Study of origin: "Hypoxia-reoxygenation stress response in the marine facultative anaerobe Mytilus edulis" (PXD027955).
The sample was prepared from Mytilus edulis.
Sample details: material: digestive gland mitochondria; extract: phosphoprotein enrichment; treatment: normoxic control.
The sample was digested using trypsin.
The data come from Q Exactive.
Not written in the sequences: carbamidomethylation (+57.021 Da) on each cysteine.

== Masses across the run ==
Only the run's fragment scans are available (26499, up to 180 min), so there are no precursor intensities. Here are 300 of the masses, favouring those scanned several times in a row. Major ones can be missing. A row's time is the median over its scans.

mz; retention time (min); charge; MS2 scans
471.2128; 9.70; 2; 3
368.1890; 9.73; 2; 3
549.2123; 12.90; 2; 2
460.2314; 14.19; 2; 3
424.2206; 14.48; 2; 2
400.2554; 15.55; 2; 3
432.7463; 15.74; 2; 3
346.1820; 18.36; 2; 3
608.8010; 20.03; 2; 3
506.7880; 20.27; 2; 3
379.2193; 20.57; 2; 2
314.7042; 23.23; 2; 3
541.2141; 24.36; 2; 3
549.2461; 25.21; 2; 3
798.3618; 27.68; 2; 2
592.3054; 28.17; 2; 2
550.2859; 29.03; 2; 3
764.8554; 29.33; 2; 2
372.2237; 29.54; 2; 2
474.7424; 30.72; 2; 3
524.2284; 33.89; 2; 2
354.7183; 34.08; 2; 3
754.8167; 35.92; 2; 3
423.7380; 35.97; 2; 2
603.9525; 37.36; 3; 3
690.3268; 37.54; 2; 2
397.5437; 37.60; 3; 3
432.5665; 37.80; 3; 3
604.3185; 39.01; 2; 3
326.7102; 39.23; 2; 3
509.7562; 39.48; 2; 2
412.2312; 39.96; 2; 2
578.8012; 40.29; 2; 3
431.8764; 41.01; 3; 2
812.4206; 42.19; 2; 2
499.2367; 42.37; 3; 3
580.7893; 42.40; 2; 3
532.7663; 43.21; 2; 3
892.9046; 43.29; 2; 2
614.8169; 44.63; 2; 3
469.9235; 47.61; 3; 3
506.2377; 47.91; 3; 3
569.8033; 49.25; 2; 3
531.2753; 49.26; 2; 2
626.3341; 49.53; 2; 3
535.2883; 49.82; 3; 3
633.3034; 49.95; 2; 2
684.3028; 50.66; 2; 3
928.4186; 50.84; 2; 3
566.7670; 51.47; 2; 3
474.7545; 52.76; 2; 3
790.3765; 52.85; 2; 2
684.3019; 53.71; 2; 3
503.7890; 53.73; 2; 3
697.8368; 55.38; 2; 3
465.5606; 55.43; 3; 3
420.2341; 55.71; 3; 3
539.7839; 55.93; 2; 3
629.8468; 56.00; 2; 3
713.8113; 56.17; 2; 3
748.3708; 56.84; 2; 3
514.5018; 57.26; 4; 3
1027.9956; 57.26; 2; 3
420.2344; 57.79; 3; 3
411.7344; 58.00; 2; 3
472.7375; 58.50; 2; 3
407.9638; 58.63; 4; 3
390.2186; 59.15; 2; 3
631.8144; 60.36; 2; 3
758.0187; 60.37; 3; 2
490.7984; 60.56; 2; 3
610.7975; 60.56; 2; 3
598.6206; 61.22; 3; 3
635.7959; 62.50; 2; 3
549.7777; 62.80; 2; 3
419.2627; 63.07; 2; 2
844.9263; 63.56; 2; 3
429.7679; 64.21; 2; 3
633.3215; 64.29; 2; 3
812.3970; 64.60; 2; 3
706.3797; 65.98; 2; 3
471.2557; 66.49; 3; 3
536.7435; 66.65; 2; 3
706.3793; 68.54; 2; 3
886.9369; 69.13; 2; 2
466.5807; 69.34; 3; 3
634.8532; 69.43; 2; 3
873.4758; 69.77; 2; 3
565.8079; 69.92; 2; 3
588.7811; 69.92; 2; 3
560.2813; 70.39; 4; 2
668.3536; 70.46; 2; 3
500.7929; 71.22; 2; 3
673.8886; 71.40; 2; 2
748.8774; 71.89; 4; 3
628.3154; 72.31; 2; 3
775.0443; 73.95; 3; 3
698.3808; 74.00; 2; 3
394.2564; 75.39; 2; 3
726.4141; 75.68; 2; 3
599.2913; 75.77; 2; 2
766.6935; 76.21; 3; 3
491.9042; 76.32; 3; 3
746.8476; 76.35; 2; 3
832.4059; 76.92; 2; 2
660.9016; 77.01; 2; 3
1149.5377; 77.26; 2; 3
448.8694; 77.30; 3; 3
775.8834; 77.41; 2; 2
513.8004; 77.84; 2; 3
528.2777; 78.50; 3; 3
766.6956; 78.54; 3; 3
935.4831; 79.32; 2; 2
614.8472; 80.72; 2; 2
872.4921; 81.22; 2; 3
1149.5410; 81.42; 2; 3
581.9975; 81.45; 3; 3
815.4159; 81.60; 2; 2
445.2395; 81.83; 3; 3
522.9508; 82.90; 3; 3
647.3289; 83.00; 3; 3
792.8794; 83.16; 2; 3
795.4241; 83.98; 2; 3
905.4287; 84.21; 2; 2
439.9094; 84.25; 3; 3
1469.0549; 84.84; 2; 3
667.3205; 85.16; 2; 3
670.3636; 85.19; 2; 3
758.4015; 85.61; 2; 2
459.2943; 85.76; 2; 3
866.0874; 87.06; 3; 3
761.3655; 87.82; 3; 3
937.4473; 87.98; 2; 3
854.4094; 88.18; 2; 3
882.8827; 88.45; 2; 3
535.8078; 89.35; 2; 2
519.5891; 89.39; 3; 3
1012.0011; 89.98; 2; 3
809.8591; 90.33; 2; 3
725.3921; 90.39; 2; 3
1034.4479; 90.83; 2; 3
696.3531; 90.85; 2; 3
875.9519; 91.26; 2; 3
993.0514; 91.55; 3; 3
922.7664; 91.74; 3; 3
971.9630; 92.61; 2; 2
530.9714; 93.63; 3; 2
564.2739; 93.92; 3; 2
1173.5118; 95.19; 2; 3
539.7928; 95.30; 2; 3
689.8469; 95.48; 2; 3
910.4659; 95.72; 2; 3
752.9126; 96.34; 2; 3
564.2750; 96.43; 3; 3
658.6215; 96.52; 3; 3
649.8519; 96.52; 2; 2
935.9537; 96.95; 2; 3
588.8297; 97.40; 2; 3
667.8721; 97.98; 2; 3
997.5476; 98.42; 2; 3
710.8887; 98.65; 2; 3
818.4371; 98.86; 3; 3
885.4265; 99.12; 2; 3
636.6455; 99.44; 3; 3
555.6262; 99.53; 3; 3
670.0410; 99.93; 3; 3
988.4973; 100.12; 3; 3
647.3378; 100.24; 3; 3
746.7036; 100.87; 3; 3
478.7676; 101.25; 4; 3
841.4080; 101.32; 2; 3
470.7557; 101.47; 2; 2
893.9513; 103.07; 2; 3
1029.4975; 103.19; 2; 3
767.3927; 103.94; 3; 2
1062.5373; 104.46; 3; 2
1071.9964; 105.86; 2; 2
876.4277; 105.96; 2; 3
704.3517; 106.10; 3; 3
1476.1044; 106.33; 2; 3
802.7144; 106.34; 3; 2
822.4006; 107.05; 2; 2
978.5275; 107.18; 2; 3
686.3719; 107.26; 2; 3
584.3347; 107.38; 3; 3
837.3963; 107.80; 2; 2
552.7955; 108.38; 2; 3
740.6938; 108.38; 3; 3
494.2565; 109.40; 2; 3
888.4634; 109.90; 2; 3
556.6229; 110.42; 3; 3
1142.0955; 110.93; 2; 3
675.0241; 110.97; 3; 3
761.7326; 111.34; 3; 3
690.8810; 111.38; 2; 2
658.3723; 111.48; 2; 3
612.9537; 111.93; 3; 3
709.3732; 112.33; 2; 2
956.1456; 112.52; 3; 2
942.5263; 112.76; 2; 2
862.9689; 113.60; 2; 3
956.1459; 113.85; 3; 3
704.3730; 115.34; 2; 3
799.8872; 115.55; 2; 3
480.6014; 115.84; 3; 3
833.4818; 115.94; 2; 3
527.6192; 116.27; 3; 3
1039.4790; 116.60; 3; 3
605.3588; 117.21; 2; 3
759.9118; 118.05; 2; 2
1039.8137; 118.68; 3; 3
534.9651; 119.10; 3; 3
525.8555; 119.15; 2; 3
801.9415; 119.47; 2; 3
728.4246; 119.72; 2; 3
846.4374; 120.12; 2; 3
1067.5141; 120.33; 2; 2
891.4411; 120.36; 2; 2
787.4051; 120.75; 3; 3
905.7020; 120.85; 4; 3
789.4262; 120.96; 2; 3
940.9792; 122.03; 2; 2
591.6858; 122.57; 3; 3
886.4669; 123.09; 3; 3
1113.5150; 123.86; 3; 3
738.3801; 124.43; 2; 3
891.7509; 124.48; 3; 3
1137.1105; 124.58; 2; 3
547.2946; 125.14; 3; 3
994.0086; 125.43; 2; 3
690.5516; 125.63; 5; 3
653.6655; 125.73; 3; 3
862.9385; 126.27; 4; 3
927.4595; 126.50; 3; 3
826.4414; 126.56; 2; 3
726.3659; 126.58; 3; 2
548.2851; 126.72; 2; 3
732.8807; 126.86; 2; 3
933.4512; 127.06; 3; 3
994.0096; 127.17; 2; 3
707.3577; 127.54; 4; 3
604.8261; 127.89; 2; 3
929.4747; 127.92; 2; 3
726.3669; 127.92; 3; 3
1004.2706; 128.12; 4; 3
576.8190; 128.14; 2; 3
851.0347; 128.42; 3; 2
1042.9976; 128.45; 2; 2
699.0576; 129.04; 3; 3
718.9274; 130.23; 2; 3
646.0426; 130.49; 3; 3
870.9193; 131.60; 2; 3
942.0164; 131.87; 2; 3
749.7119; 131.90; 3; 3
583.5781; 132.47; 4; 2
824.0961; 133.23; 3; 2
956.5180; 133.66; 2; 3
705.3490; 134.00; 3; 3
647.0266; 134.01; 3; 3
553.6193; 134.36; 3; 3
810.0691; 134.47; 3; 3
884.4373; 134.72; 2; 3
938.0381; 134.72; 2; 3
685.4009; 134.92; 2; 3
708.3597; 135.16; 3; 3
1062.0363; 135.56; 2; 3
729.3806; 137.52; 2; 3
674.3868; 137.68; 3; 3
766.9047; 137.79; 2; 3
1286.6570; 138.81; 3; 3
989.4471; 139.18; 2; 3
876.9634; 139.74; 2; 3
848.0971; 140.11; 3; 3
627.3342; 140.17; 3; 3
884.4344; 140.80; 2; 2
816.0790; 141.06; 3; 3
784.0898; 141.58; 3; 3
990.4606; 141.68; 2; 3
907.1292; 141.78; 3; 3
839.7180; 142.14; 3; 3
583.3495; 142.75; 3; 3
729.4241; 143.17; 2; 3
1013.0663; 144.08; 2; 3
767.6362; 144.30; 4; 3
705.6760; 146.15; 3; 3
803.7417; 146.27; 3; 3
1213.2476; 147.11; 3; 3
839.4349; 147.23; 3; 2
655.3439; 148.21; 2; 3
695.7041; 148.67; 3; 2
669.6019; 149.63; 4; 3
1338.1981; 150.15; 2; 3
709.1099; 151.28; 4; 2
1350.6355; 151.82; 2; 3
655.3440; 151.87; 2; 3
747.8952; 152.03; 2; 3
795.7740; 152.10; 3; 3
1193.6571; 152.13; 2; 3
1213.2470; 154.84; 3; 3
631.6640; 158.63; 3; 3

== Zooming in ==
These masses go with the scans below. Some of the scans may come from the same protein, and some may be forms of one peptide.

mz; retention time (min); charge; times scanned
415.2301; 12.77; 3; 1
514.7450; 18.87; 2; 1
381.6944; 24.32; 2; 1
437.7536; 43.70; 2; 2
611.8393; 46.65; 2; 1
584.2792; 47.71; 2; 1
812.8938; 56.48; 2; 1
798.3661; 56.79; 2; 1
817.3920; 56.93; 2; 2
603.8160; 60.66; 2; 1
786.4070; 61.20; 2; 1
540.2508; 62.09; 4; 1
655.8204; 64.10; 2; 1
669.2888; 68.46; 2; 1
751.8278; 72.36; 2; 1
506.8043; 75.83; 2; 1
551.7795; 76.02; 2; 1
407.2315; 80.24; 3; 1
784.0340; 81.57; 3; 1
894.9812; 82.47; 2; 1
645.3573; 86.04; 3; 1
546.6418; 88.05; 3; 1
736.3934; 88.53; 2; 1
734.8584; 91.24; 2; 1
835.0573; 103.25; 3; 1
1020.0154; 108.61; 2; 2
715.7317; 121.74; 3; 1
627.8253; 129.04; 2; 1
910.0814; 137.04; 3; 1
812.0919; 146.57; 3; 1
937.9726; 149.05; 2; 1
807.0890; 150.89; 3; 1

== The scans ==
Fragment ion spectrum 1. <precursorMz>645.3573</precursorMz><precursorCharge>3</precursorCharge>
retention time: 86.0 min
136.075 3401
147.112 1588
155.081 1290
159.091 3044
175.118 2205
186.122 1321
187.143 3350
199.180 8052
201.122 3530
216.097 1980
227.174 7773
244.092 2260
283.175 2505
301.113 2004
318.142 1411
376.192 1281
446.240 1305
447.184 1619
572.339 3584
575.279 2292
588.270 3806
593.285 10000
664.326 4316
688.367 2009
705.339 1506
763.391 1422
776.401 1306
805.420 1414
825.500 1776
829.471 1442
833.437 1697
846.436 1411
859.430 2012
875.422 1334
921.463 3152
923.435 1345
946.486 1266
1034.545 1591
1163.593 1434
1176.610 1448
Annotation: 593.285 y5, 199.180 a2, 227.174 b2, 664.326 y6, 201.122 int IS, 136.075 imm Y, 921.463 y9, 283.175 int PGK, 575.279 y5-H2O, 688.367 int PGKYEI, 447.184 int PGYE, 1034.545 y10, 147.112 y1, 1163.593 y11, 763.391 y7, 318.142 int PGY, 186.122 int GK, 446.240 int PGKY, 155.081 int PG
Candidate: LLVPGKYEISAVAPGYEK
Probability correct: 0.90
Also possible: none in contention

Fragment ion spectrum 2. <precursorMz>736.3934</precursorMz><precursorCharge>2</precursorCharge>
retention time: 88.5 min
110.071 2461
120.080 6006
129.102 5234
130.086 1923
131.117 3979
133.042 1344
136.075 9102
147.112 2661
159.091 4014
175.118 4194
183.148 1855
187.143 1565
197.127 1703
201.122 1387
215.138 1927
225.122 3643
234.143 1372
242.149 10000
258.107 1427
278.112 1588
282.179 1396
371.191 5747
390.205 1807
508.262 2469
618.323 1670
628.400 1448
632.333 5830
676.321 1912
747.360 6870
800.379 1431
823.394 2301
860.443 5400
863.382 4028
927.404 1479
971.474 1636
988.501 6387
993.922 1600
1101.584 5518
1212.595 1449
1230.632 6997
Annotation: 242.149 b2, 1230.632 y10, 747.360 y6, 988.501 y8, 632.333 y5, 371.191 b3, 1101.584 y9, 860.443 y7, 175.118 y1, 225.122 b2-NH3, 390.205 y3, 971.474 y8-NH3, 258.107 int QE
Candidate: LQELQIDLEQSR
Probability correct: 0.99
Also possible: none in contention

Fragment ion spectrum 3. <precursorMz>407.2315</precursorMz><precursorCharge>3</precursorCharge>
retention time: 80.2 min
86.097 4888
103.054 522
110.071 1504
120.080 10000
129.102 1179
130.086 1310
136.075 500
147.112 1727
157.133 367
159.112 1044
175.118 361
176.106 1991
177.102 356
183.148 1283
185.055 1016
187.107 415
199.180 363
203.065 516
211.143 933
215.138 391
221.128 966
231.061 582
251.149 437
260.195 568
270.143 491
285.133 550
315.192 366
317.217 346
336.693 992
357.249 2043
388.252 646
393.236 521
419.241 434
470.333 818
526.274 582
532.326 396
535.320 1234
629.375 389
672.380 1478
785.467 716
Annotation: 120.080 imm F, 86.097 imm L/I, 147.112 y1, 110.071 imm H, 672.380 y6, 130.086 y1-NH3, 535.320 y5, 129.102 y1-H2O, 159.112 y3²⁺, 336.693 y6²⁺, 221.128 a2, 785.467 y7, 388.252 y4, 260.195 y2, 285.133 int HF, 393.236 y7²⁺, 251.149 int IH, 187.107 int SV, 317.217 y3
Candidate: FTSVIHFAGLK
Probability correct: 0.99
Also possible: none in contention

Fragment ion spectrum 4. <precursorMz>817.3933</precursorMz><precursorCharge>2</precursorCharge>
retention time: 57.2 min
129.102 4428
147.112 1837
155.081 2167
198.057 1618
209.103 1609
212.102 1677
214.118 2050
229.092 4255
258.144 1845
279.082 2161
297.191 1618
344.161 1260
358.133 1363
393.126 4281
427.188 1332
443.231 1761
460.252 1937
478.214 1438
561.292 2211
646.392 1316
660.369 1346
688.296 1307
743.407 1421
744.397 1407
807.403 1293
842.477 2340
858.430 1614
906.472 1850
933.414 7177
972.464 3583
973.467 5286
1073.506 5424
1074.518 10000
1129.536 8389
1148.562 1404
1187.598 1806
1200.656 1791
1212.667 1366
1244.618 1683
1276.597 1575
Annotation: 1073.506 b9, 129.102 y1-H2O, 229.092 b2, 842.477 y8-CH4SO, 561.292 y5, 460.252 y4, 906.472 y8, 258.144 y2-NH3, 147.112 y1, 443.231 y4-NH3, 743.407 y7-CH4SO, 358.133 b3, 660.369 y6, 807.403 y7
Candidate: NNEQELVM(ox)VTNAQK
Probability correct: 0.99
Also possible: none in contention

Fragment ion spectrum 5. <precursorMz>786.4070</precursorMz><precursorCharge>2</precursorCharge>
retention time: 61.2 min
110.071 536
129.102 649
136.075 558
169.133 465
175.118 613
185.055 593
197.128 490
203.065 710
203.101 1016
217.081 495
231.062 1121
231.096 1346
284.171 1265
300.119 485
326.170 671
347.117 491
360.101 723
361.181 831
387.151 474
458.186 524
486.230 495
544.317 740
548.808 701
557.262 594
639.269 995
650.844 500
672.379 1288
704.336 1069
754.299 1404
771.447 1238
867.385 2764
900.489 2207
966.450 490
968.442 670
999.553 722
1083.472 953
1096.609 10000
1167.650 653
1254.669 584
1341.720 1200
Annotation: 1096.609 y10, 900.489 y8, 231.096 b2, 672.379 y6, 771.447 y7, 1341.720 y13, 203.101 a2, 544.317 y5, 999.553 y9, 548.808 y10²⁺, 326.170 int PVE, 1167.650 y11, 175.118 y1, 1254.669 y12, 458.186 b5-H2O, 217.081 int ES, 197.128 int PV, 300.119 b3-H2O, 387.151 b4-H2O, 169.133 int PV-CO
Candidate: TESSAPVEVQAINAR
Probability correct: 0.99
Also possible: none in contention

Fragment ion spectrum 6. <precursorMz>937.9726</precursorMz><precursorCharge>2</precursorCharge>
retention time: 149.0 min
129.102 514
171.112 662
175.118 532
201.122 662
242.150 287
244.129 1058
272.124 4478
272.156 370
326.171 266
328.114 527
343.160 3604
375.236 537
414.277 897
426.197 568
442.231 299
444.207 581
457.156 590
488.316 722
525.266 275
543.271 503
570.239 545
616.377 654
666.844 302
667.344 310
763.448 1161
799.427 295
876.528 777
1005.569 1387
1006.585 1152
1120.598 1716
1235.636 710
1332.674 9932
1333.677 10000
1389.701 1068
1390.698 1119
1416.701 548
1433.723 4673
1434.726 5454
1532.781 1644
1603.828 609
Annotation: nothing assigned
Candidate: unknown

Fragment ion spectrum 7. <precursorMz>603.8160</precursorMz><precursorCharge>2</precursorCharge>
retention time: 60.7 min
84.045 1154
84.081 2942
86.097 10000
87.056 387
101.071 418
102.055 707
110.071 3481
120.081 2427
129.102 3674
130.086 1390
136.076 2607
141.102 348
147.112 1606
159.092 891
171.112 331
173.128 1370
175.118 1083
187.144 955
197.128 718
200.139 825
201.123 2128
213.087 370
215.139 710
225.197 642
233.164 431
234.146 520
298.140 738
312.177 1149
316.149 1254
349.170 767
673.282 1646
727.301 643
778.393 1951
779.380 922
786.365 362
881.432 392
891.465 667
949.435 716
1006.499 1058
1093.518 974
Annotation: 86.097 imm L/I, 129.102 y1-H2O, 84.081 imm K-NH3, 201.123 b2, 778.393 y8, 147.112 y1, 130.086 y1-NH3, 173.128 a2, 316.149 b3, 1006.499 y10, 1093.518 y11, 349.170 y3, 298.140 b3-H2O, 891.465 y9, 171.112 int IG
Candidate: ISDIGTSALSDK
Probability correct: 0.99
Also possible: none in contention

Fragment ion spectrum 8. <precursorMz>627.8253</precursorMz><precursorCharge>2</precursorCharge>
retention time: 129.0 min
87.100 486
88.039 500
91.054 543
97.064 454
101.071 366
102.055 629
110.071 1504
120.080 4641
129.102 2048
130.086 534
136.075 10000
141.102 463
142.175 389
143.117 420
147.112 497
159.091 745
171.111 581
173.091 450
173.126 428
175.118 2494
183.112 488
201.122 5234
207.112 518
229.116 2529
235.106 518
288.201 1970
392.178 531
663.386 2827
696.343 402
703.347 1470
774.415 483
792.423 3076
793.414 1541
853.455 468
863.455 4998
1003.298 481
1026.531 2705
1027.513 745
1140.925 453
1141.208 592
Annotation: 136.075 imm Y, 201.122 a2, 863.455 y7, 120.080 imm F, 792.423 y6, 663.386 y5, 1026.531 y8, 229.116 b2, 175.118 y1, 288.201 y2, 102.055 imm E, 392.178 b3, 235.106 int YA, 207.112 int YA-CO, 88.039 a1, 774.415 y6-H2O
Candidate: DLYAEFVELR
Probability correct: 0.90
Also possible: none in contention

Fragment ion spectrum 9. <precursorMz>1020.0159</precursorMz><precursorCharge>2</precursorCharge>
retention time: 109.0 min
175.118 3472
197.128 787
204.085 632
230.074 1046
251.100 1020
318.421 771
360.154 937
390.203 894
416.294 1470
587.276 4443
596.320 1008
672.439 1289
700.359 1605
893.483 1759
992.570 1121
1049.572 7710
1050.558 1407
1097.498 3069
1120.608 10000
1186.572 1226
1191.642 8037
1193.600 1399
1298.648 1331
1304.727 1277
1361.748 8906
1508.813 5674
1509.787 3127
Annotation: 1120.608 y10, 1361.748 y13, 1191.642 y11, 1049.572 y9, 1508.813 y14, 175.118 y1, 893.483 y7, 416.294 y3, 1304.727 y12, 230.074 int ND, 596.320 y11²⁺
Candidate: ANDTEFGLAAGVFTNDLKR
Probability correct: 0.99
Also possible: none in contention

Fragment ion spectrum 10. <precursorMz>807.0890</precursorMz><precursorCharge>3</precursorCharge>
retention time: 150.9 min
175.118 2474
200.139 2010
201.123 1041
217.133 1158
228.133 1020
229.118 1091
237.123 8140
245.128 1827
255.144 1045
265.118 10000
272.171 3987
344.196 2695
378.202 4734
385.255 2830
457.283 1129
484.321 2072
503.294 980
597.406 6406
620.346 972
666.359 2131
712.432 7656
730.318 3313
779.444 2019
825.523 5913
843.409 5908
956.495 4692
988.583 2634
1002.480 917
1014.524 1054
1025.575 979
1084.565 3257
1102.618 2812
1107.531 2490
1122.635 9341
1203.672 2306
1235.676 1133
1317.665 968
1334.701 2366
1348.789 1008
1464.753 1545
Annotation: 712.432 y6, 597.406 y5, 825.523 y7, 843.409 b7, 956.495 b8, 272.171 y2, 730.318 b6, 1084.565 b9, 385.255 y3, 1102.618 y9, 988.583 y8, 175.118 y1, 1334.701 y11, 1203.672 y10, 484.321 y4, 229.118 int DI, 255.144 y2-NH3, 201.123 int DI-CO, 1317.665 y11-NH3
Candidate: KEDIEDLLQMTNYIDLVIPR isolated at M+1
Probability correct: 0.98
Also possible: none in contention

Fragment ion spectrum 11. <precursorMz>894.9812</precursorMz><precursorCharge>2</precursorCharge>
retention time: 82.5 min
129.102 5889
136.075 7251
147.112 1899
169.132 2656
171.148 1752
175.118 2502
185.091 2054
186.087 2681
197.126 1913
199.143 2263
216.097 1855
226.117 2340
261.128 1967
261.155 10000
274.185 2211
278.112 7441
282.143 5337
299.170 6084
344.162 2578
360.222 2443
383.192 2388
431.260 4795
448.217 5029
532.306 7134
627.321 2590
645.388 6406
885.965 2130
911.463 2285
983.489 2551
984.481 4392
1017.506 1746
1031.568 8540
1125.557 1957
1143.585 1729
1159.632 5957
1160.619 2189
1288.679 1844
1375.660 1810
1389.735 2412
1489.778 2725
Annotation: 261.155 y2, 1031.568 y10, 532.306 y5, 645.388 y6, 299.170 b3, 1159.632 y11, 129.102 y1-H2O, 282.143 b3-NH3, 431.260 y4, 1489.778 y14, 186.087 b2, 360.222 y3, 383.192 b4-NH3, 885.965 precursor-NH3²⁺, 1125.557 b11-H2O, 147.112 y1, 216.097 int QS
Candidate: QGLTTQQSDALLTAVNK isolated at M+1
Probability correct: 0.98
Also possible: none in contention

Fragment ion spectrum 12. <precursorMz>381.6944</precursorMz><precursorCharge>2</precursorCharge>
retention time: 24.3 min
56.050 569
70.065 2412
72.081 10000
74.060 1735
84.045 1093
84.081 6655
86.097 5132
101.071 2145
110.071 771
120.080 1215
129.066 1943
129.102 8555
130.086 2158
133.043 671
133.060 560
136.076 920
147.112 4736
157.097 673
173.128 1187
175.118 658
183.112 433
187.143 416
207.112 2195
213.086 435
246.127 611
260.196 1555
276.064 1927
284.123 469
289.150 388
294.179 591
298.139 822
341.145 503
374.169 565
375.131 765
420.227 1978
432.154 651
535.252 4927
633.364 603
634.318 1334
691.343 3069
Annotation: 72.081 imm V, 129.102 y1-H2O, 84.081 imm K-NH3, 86.097 imm L/I, 535.252 y4, 147.112 y1, 691.343 y6, 130.086 y1-NH3, 101.071 a2, 420.227 y3, 129.066 b2, 276.064 int DC, 260.196 y2, 634.318 y5, 375.131 int VDC, 157.097 int GV, 133.043 imm C(cam), 432.154 int GVDC
Candidate: AGVDCIK
Probability correct: 0.99
Also possible: none in contention

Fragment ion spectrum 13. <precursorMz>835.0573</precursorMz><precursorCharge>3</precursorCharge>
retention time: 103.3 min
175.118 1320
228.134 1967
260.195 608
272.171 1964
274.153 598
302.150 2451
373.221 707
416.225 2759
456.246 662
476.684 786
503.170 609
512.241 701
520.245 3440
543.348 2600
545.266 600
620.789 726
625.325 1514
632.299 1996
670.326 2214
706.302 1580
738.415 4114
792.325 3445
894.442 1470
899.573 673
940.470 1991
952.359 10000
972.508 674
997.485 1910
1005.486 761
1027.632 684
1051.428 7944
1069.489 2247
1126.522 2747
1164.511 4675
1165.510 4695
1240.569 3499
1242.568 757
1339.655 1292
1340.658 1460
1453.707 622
Annotation: 952.359 y8, 1051.428 y9, 1165.510 y10 isotope, 1164.511 y10, 738.415 b7, 1240.569 b12, 792.325 y7, 416.225 y4, 1126.522 b11, 670.326 b13²⁺, 632.299 y6, 940.470 b9, 272.171 y2, 997.485 b10, 625.325 b6, 1340.658 b13 isotope, 175.118 y1, 1339.655 b13, 476.684 y8²⁺, 620.789 b12²⁺, 512.241 b5, 456.246 int NDII, 545.266 y5
Candidate: KGPNDIISDGENVLVCCSEGSPR
Probability correct: 0.99
Also possible: none in contention

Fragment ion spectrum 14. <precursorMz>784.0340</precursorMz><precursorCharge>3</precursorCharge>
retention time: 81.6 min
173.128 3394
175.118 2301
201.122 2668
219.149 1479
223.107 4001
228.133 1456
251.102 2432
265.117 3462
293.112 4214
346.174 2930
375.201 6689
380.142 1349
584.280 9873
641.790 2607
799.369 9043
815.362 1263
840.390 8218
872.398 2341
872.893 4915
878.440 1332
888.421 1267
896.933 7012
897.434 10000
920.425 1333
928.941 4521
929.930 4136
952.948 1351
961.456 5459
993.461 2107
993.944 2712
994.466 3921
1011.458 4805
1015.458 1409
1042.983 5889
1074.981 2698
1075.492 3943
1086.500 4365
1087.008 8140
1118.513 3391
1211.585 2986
Annotation: 897.434 y15-CH4SO²⁺ isotope, 584.280 y9²⁺, 799.369 y6, 840.390 y14-CH4SO²⁺, 1087.008 y18-CH4SO²⁺ isotope, 896.933 y15-CH4SO²⁺, 1042.983 y17-CH4SO²⁺, 961.456 y16-CH4SO²⁺, 872.893 y14²⁺ isotope, 1011.458 y8, 928.941 y15²⁺, 1086.500 y18-CH4SO²⁺, 1075.492 y17²⁺ isotope, 173.128 a2, 1118.513 y18²⁺, 346.174 b3-H2O, 1074.981 y17²⁺, 201.122 b2, 641.790 y10²⁺, 872.398 y14²⁺, 175.118 y1, 993.461 y16²⁺, 380.142 int SYE, 920.425 y15-NH3²⁺, 815.362 y13²⁺
Candidate: LSYELNSM(ox)IDRPDYCTVTR isolated at M+1
Probability correct: 0.99
Also possible: none in contention

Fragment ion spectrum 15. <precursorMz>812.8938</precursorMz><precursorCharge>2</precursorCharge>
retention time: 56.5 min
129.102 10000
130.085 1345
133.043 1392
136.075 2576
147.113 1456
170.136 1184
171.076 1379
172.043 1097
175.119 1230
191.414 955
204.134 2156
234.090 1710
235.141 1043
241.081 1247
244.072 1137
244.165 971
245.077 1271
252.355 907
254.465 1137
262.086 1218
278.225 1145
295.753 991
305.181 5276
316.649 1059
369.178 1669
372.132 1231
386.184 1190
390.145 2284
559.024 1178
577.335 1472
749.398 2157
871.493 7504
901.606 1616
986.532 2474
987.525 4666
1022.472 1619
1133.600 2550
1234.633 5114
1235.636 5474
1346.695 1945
Annotation: 129.102 y1-H2O, 871.493 y8, 1235.636 y11 isotope, 305.181 y3, 1234.633 y11, 1133.600 y10, 986.532 y9, 390.145 b3, 204.134 y2, 234.090 a2, 1022.472 b8, 147.113 y1, 133.043 a1, 130.085 y1-NH3, 372.132 b3-H2O, 262.086 b2, 244.072 b2-H2O
Candidate: CTQTFDLREPATGK isolated at M+1
Probability correct: 0.99
Also possible: none in contention

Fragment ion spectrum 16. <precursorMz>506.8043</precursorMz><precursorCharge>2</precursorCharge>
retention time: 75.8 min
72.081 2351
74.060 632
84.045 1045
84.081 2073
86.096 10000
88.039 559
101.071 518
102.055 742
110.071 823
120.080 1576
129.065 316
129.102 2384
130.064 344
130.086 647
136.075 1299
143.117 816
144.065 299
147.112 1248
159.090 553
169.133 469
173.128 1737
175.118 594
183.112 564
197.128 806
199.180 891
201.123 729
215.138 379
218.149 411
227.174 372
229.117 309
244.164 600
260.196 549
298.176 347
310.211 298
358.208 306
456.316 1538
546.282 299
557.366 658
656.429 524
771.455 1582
Annotation: 86.096 imm L/I, 129.102 y1-H2O, 72.081 imm V, 84.081 imm K-NH3, 173.128 int VT-CO, 771.455 y7, 456.316 y4, 147.112 y1, 197.128 int PV, 201.123 int VT, 557.366 y5, 130.086 y1-NH3, 74.060 imm T, 183.112 int VT-H2O, 88.039 imm D, 260.196 y2, 656.429 y6, 101.071 a2, 169.133 int PV-CO, 298.176 int VTP, 129.065 b2, 229.117 int ID, 310.211 int PVL
Candidate: AGIDVTPVLK
Probability correct: 0.99
Also possible: none in contention

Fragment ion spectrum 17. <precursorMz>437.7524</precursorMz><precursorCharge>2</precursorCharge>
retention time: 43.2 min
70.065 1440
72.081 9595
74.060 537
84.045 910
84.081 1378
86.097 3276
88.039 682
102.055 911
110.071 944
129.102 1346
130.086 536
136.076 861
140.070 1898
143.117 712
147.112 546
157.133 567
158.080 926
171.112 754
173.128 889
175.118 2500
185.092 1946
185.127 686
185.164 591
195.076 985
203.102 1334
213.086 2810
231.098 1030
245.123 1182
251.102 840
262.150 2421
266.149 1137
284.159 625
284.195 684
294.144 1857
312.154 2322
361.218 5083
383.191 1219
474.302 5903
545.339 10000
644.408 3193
Annotation: 545.339 y5, 72.081 imm V, 474.302 y4, 361.218 y3, 86.097 imm L/I, 644.408 y6, 213.086 b2-H2O, 175.118 y1, 262.150 y2, 312.154 b3-H2O, 203.102 a2, 383.191 b4-H2O, 245.123 y2-NH3, 231.098 b2, 102.055 a1, 84.045 imm E-H2O, 171.112 int VA, 143.117 int VA-CO, 185.127 int AL, 284.195 int VAL, 157.133 int AL-CO, 74.060 imm T
Candidate: ETVALVSR
Probability correct: 0.99
Also possible: none in contention

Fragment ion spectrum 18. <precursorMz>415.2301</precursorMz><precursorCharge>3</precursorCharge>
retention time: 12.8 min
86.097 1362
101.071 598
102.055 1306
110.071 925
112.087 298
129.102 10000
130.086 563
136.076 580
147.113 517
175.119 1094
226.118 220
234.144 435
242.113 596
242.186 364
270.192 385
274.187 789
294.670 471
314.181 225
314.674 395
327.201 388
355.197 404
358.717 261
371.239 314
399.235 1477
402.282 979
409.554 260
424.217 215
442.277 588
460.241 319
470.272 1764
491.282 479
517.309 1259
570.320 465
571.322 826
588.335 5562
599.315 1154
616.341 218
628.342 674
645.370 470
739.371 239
Annotation: 470.272 b4, 399.235 b3, 86.097 imm L/I, 102.055 imm E, 517.309 y4, 599.315 b5, 175.119 y1, 402.282 y3, 571.322 a5, 274.187 y2, 628.342 y5-NH3, 101.071 imm Q, 442.277 a4, 645.370 y5, 314.674 y5-NH3²⁺, 270.192 b2, 371.239 a3, 112.087 imm R-NH3, 409.554 precursor-NH3³⁺, 314.181 y5-H2O²⁺
Candidate: RLEAEQDKVR
Probability correct: 0.99
Also possible: none in contention

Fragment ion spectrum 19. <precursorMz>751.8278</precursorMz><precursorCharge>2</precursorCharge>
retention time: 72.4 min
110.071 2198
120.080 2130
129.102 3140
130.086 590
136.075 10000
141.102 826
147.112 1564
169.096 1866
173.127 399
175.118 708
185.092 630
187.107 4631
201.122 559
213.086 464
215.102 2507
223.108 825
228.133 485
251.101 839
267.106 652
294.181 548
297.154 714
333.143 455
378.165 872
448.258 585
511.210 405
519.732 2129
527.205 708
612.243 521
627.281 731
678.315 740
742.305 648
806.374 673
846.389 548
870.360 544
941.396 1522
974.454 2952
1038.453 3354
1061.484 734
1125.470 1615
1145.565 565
Annotation: 136.075 imm Y, 187.107 a2, 1038.453 y9, 129.102 y1-H2O, 974.454 y9-CH4SO, 215.102 b2, 120.080 imm F, 519.732 y9²⁺, 169.096 int PA, 1125.470 y10, 147.112 y1, 941.396 y8, 378.165 b3, 251.101 int YS, 141.102 int PA-CO, 223.108 int YS-CO, 1061.484 y10-CH4SO, 627.281 y5, 297.154 int PAQ, 527.205 int PAQDD, 742.305 y6, 185.092 int SP, 130.086 y1-NH3, 294.181 y2, 870.360 y7, 511.210 y9-NH3²⁺
Candidate: DVYSPAQDDAM(ox)FK
Probability correct: 0.99
Also possible: none in contention

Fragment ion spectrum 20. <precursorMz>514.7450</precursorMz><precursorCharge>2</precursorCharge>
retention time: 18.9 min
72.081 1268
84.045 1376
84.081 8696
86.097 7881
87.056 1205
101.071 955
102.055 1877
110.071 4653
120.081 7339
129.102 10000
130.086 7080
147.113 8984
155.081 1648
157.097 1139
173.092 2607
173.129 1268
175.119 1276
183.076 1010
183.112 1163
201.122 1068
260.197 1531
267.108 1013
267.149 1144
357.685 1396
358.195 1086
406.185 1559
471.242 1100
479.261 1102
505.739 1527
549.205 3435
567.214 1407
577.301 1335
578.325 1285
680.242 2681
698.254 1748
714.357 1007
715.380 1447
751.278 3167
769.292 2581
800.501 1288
Annotation: 129.102 y1-H2O, 147.113 y1, 84.081 imm K-NH3, 86.097 imm L/I, 130.086 y1-NH3, 110.071 imm H, 549.205 b5-H2O, 751.278 b7-H2O, 680.242 b6-H2O, 173.092 a2, 769.292 b7, 102.055 a1, 698.254 b6, 260.197 y2, 505.739 precursor-H2O²⁺, 567.214 b5, 357.685 y6²⁺, 84.045 imm E-H2O, 577.301 y5, 87.056 imm N, 183.076 b2-H2O, 714.357 y6
Candidate: EANHDMALK
Probability correct: 0.99
Also possible: none in contention

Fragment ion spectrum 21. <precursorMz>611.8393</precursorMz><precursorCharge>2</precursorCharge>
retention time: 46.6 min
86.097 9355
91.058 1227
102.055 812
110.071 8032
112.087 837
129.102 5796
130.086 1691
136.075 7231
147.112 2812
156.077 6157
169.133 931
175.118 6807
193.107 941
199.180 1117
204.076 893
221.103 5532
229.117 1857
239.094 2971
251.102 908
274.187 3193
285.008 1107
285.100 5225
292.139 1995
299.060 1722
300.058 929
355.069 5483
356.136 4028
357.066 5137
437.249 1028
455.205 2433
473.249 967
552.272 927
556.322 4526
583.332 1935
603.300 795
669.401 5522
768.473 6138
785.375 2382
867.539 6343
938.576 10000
Annotation: 938.576 y10, 86.097 imm L/I, 110.071 imm H, 175.118 y1, 867.539 y9, 768.473 y8, 221.103 b2-CH4SO, 669.401 y7, 285.100 b2, 556.322 y6, 356.136 b3, 455.205 b4, 292.139 b3-CH4SO, 112.087 imm R-NH3
Candidate: M(ox)HAVVLGPGLGR
Probability correct: 0.99
Also possible: none in contention

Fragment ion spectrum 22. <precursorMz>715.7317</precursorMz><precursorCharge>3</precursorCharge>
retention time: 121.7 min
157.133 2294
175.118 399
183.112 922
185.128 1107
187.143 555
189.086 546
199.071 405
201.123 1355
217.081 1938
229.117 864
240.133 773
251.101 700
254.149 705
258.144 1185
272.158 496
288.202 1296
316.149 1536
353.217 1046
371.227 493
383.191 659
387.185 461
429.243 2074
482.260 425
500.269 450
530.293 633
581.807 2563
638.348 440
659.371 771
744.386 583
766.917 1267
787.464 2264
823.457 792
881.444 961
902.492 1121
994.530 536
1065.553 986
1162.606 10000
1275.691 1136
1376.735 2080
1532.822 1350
Annotation: 1162.606 y9, 581.807 y9²⁺, 157.133 a2, 787.464 y6, 1376.735 y11, 217.081 int SE, 316.149 int SEV, 201.123 int LS, 1532.822 y13, 288.202 y2, 766.917 y13²⁺, 258.144 int GVT, 1275.691 y10, 902.492 y7, 185.128 b2, 353.217 int KLE-H2O, 1065.553 y8, 183.112 int LS-H2O, 229.117 int EV, 823.457 y14²⁺, 240.133 int GVT-H2O, 659.371 y5, 254.149 b3-H2O, 383.191 b4-H2O, 189.086 int SE-CO, 272.158 b3, 371.227 int KLE, 500.269 b5, 638.348 y10²⁺, 482.260 b5-H2O, 199.071 int SE-H2O, 175.118 y1
Candidate: ALSEVIGVTLPYDKLEEIR
Probability correct: 0.99
Also possible: none in contention

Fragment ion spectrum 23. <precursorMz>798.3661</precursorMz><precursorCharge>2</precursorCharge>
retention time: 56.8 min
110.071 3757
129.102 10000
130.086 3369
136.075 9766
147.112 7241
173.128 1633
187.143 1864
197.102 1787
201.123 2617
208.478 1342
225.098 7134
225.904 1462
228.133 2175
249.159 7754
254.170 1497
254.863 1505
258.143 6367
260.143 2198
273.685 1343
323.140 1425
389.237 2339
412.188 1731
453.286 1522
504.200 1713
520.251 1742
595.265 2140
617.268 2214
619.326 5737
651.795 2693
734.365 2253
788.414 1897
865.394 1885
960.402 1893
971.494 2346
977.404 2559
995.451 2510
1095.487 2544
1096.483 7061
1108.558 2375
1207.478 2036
Annotation: 129.102 y1-H2O, 136.075 imm Y, 249.159 a2, 147.112 y1, 225.098 int SH, 258.143 y2-H2O, 619.326 y5, 110.071 imm H, 130.086 y1-NH3, 651.795 b11-H2O²⁺, 201.123 int LS, 977.404 b8, 1095.487 y9, 389.237 y3, 734.365 y6, 1207.478 b10, 865.394 y7, 197.102 int SH-CO, 173.128 int LS-CO
Candidate: YLSHTEMDTELEK
Probability correct: 0.99
Also possible: none in contention

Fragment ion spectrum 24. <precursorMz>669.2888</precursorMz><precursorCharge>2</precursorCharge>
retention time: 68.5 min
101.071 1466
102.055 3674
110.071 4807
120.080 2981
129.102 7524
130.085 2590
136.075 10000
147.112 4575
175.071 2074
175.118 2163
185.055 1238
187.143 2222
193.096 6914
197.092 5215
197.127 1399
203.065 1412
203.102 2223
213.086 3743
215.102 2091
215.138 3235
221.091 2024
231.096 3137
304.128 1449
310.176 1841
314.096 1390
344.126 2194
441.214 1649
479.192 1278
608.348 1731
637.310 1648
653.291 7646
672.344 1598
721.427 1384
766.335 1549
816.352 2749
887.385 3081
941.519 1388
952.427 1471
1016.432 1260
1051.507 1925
Annotation: 136.075 imm Y, 653.291 y5, 129.102 y1-H2O, 193.096 a2, 147.112 y1, 213.086 int PD, 102.055 imm E, 231.096 int TE, 887.385 y7, 816.352 y6, 130.085 y1-NH3, 203.102 int TE-CO, 344.126 int PDM, 221.091 b2, 310.176 y2, 441.214 y3, 304.128 b3-H2O, 1016.432 y8
Candidate: GYTEAYPDMYK
Probability correct: 0.99
Also possible: none in contention

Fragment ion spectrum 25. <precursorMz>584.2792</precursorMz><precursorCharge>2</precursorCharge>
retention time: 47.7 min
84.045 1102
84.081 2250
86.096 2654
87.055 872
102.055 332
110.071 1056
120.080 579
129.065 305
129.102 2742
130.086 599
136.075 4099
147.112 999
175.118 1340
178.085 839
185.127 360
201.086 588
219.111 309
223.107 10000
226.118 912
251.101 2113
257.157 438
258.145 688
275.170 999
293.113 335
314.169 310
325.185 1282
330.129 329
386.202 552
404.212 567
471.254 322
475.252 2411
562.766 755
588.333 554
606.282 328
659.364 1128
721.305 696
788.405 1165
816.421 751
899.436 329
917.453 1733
Annotation: 223.107 a2, 136.075 imm Y, 129.102 y1-H2O, 86.096 imm L/I, 475.252 y4, 84.081 imm K-NH3, 251.101 b2, 917.453 y8, 788.405 y7, 659.364 y6, 84.045 imm E-H2O, 147.112 y1, 275.170 y2, 258.145 y2-NH3, 130.086 y1-NH3, 201.086 int EA, 404.212 y3, 588.333 y5, 386.202 y3-H2O, 257.157 y2-H2O, 185.127 int AI, 293.113 int YE, 102.055 imm E, 330.129 int EEA, 899.436 y8-H2O, 314.169 int EAI
Candidate: SYEEAIAEQK
Probability correct: 0.99
Also possible: none in contention

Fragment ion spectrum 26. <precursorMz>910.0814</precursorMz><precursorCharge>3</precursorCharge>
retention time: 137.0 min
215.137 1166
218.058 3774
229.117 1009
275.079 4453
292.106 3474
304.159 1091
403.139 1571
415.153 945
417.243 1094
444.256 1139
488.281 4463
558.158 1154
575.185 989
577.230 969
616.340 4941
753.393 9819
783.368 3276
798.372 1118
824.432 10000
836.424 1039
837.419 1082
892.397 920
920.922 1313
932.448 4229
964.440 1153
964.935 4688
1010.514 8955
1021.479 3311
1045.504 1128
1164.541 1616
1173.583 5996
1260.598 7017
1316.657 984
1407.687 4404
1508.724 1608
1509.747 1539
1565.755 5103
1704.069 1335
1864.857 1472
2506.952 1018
Annotation: 824.432 y7, 753.393 y6, 1010.514 y8, 1260.598 y10, 1173.583 y9, 1565.755 y13, 616.340 y5, 488.281 y4, 275.079 b3, 1407.687 y11, 218.058 b2, 783.368 y13²⁺, 1508.724 y12, 403.139 b4, 920.922 y16²⁺, 558.158 b6-NH3, 964.440 y17²⁺, 417.243 y3, 304.159 y2, 229.117 int DL, 575.185 b6, 892.397 y15²⁺
Candidate: CGGQGDLLSGAM(ox)GTFSYWAHQAIER
Probability correct: 0.99
Also possible: none in contention

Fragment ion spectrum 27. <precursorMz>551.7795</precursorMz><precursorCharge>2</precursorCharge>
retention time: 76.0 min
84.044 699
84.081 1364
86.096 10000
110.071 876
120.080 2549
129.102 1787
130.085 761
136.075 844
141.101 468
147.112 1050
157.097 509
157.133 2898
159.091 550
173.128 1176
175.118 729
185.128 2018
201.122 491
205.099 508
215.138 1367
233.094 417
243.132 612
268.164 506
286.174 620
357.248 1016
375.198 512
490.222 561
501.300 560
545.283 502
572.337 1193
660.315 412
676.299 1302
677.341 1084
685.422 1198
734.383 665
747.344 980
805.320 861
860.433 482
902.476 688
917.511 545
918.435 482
Annotation: 86.096 imm L/I, 157.133 a2, 185.128 b2, 129.102 y1-H2O, 215.138 int IE-CO, 84.081 imm K-NH3, 676.299 y5, 147.112 y1, 130.085 y1-NH3, 84.044 imm E-H2O, 243.132 int IE, 490.222 y4, 159.091 imm W, 375.198 y3, 918.435 y7
Candidate: LAIEWDNNK
Probability correct: 0.99
Also possible: none in contention

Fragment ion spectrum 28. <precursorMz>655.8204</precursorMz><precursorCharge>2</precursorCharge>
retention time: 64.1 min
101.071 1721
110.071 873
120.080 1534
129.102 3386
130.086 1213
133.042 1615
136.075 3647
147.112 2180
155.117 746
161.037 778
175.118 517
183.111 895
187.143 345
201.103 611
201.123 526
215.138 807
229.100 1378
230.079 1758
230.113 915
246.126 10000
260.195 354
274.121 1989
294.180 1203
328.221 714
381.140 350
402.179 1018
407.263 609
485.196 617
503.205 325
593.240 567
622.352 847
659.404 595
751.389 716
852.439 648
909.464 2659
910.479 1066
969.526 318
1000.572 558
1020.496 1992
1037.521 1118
Annotation: 246.126 a2, 129.102 y1-H2O, 909.464 y8, 147.112 y1, 1020.496 y9-NH3, 274.121 b2, 101.071 imm Q, 133.042 a1, 120.080 imm F, 130.086 y1-NH3, 294.180 y2, 1037.521 y9, 402.179 b3, 622.352 y5, 751.389 y6, 852.439 y7, 407.263 y3
Candidate: CLQGTESQIFK
Probability correct: 0.90
Also possible: none in contention

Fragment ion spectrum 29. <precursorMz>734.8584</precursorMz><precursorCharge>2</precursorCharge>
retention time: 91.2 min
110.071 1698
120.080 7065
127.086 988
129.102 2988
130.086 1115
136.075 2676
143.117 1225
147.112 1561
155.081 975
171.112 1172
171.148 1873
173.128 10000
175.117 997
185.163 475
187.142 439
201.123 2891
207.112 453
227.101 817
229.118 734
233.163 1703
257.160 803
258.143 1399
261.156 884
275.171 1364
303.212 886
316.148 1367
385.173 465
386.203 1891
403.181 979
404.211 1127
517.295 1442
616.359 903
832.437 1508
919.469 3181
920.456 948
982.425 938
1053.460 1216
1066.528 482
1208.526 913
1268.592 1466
Annotation: 120.080 imm F, 129.102 y1-H2O, 136.075 imm Y, 233.163 a2, 147.112 y1, 258.143 y2-H2O, 1053.460 y9, 130.086 y1-NH3, 982.425 y8, 261.156 b2
Candidate: FLGPADGEEYLEK isolated at M+1
Probability correct: 0.75
Also possible: none in contention

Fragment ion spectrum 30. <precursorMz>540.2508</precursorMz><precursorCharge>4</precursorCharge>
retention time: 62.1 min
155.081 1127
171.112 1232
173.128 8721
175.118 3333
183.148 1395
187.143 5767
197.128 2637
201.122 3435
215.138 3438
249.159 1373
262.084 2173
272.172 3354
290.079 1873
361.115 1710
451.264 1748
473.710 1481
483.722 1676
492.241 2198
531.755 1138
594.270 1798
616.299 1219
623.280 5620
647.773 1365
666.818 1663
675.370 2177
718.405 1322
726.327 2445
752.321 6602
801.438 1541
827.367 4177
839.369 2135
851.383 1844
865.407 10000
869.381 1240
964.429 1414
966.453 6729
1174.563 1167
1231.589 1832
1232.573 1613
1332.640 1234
Annotation: 173.128 a2, 827.367 y6, 201.122 b2, 175.118 y1, 726.327 y5, 1231.589 y10, 451.264 y3, 361.115 int CEA, 666.818 y11²⁺, 473.710 y7-H2O²⁺, 964.429 y7, 1332.640 y11, 616.299 y10²⁺, 1174.563 y9
Candidate: SLCEAAGHTGPLHTCDIYR
Probability correct: 0.99
Also possible: none in contention

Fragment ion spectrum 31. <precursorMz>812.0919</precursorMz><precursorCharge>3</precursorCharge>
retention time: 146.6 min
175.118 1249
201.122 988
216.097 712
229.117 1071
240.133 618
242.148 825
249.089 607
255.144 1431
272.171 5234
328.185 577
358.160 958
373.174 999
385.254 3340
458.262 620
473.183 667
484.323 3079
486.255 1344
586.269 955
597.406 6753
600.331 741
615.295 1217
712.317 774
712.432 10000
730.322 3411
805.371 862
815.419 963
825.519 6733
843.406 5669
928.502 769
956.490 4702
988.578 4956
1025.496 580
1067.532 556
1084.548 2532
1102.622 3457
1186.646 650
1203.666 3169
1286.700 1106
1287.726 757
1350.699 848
Annotation: 712.432 y6, 597.406 y5, 825.519 y7, 843.406 b7, 272.171 y2, 988.578 y8, 956.490 b8, 1102.622 y9, 730.322 b6, 385.254 y3, 1203.666 y10, 484.323 y4, 1084.548 b9, 255.144 y2-NH3, 486.255 b4, 175.118 y1, 615.295 b5, 1286.700 y11-CH4SO, 229.117 int DI, 373.174 b3, 201.122 int DI-CO, 358.160 int EDI, 805.371 b13²⁺, 1350.699 y11, 242.148 int LQ, 712.317 b6-H2O, 216.097 int TN, 473.183 int DIED, 1186.646 y10-NH3, 458.262 a4, 240.133 b2-H2O, 249.089 int M(ox)T, 1025.496 b17²⁺, 328.185 int DLV
Candidate: KEDIEDLLQM(ox)TNYIDLVIPR
Probability correct: 0.99
Also possible: none in contention

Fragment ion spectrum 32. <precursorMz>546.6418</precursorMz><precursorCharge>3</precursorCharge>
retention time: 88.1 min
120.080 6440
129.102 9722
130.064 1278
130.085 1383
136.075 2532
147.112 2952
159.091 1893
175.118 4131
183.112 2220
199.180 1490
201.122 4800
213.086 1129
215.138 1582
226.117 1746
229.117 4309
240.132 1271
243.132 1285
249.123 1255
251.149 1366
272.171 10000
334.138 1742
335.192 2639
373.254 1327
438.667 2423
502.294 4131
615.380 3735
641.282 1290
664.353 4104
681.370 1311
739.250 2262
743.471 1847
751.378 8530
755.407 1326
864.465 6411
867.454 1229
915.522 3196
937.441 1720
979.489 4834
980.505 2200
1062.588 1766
Annotation: 120.080 imm F, 175.118 y1, 502.294 y4, 615.380 y5, 915.522 y8, 743.471 y6, 1062.588 y9, 334.138 int FEG, 373.254 y3, 681.370 y12²⁺
Candidate: KFEGLFGDKLEVVR isolated at M+1
Probability correct: 0.99
Also possible: none in contention

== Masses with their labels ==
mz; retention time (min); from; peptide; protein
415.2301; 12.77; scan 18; RLEAEQDKVR; RRBP1 (A0A8S3U509)
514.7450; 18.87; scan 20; EANHDMALK; glutamate-5-semialdehyde dehydrogenase (A0A8S3SSL5)
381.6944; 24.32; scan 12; AGVDCIK; NADH-ubiquinone oxidoreductase 75 kDa subunit, mitochondrial (A0A8S3Q200)
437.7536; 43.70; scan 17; ETVALVSR; glutamate-5-semialdehyde dehydrogenase (A0A8S3SSL5)
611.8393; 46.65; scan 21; M(ox)HAVVLGPGLGR; ATP-dependent (S)-NAD(P)H-hydrate dehydratase (A0A8S3RT37)
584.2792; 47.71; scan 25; SYEEAIAEQK; RRBP1 (A0A8S3U509)
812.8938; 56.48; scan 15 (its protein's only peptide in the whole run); CTQTFDLREPATGK isolated at M+1; ALDH9A1 (A0A8S3TJM8) (rests on one peptide)
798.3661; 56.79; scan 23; YLSHTEMDTELEK; CPD (A0A8S3RAL8)
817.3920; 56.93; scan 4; NNEQELVM(ox)VTNAQK; RRBP1 (A0A8S3U509)
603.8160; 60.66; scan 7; ISDIGTSALSDK; Angiotensin-converting enzyme (A0A8S3TLU2)
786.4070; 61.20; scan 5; TESSAPVEVQAINAR; glutamate-5-semialdehyde dehydrogenase (A0A8S3SSL5)
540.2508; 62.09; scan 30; SLCEAAGHTGPLHTCDIYR; Angiotensin-converting enzyme (A0A8S3TLU2)
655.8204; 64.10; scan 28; CLQGTESQIFK; Protein flightless-1 homolog,Protein flightless-1 (A0A8S3ULR6)
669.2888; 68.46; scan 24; GYTEAYPDMYK; CPD (A0A8S3RAL8)
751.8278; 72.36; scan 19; DVYSPAQDDAM(ox)FK; CPD (A0A8S3RAL8)
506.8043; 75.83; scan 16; AGIDVTPVLK; Angiotensin-converting enzyme (A0A8S3TLU2)
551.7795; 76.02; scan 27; LAIEWDNNK; CPD (A0A8S3RAL8)
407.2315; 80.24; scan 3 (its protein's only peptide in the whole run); FTSVIHFAGLK; UDP-glucose 4-epimerase (A0A8S3TZD1) (rests on one peptide)
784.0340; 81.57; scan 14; LSYELNSM(ox)IDRPDYCTVTR isolated at M+1; Protein flightless-1 homolog,Protein flightless-1 (A0A8S3ULR6)
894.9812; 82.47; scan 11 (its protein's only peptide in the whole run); QGLTTQQSDALLTAVNK isolated at M+1; UBR4 (A0A8S3RQ56) (rests on one peptide)
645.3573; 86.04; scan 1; LLVPGKYEISAVAPGYEK; CPD (A0A8S3RAL8)
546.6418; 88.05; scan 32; KFEGLFGDKLEVVR isolated at M+1; Protein flightless-1 homolog,Protein flightless-1 (A0A8S3ULR6)
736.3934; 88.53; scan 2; LQELQIDLEQSR; RRBP1 (A0A8S3U509)
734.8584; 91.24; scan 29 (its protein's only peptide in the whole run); FLGPADGEEYLEK isolated at M+1 (uncertain); UBR4 (A0A8S3RQ56), if the peptide is right (rests on one peptide)
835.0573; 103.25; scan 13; KGPNDIISDGENVLVCCSEGSPR; ATP-dependent (S)-NAD(P)H-hydrate dehydratase (A0A8S3RT37)
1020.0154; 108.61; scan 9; ANDTEFGLAAGVFTNDLKR; a variant or close relative of ALDH9A1 (A0A8S3TVT1)
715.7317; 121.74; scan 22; ALSEVIGVTLPYDKLEEIR; NADH-ubiquinone oxidoreductase 75 kDa subunit, mitochondrial (A0A8S3Q200)
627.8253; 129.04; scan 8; DLYAEFVELR; Angiotensin-converting enzyme (A0A8S3TLU2)
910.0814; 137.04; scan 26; CGGQGDLLSGAM(ox)GTFSYWAHQAIER; ATP-dependent (S)-NAD(P)H-hydrate dehydratase (A0A8S3RT37)
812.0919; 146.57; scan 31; KEDIEDLLQM(ox)TNYIDLVIPR; glutamate-5-semialdehyde dehydrogenase (A0A8S3SSL5)
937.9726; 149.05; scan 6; unknown; -
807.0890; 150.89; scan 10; KEDIEDLLQMTNYIDLVIPR isolated at M+1; glutamate-5-semialdehyde dehydrogenase (A0A8S3SSL5)

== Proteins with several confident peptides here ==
- Scans 1, 19, 23, 24 and 27: 5 peptides of CPD (MEDL_19224, A0A8S3RAL8). These scans cover residues 87-99, 167-175, 227-244, 678-690 and 863-873 of its 1791 residues.
- Scans 2, 4, 18 and 25: 4 peptides of RRBP1 (MEDL_53555, A0A8S3U509). These scans cover residues 58-67, 69-78, 729-742 and 839-850 of its 1020 residues.
- Scans 5, 10, 17, 20 and 31: 4 peptides of glutamate-5-semialdehyde dehydrogenase (MEDL_37735, A0A8S3SSL5). These scans cover residues 93-107, 268-295 and 328-336 of its 534 residues.
- Scans 7, 8, 16 and 30: 4 peptides of Angiotensin-converting enzyme (MEDL_47279, A0A8S3TLU2). These scans cover residues 198-207, 829-838, 1173-1184 and 1582-1600 of its 2506 residues.
- Scans 12 and 22: 2 peptides of NADH-ubiquinone oxidoreductase 75 kDa subunit, mitochondrial (MEDL_3573, A0A8S3Q200). These scans cover residues 557-563 and 650-668 of its 747 residues.
- Scans 13, 21 and 26: 3 peptides of ATP-dependent (S)-NAD(P)H-hydrate dehydratase (MEDL_22262, A0A8S3RT37). These scans cover residues 131-142, 233-255 and 257-281 of its 338 residues.
- Scans 14, 28 and 32: 3 peptides of Protein flightless-1 homolog,Protein flightless-1 (MEDL_56595, A0A8S3ULR6). These scans cover residues 1456-1485 and 1639-1652 of its 1738 residues.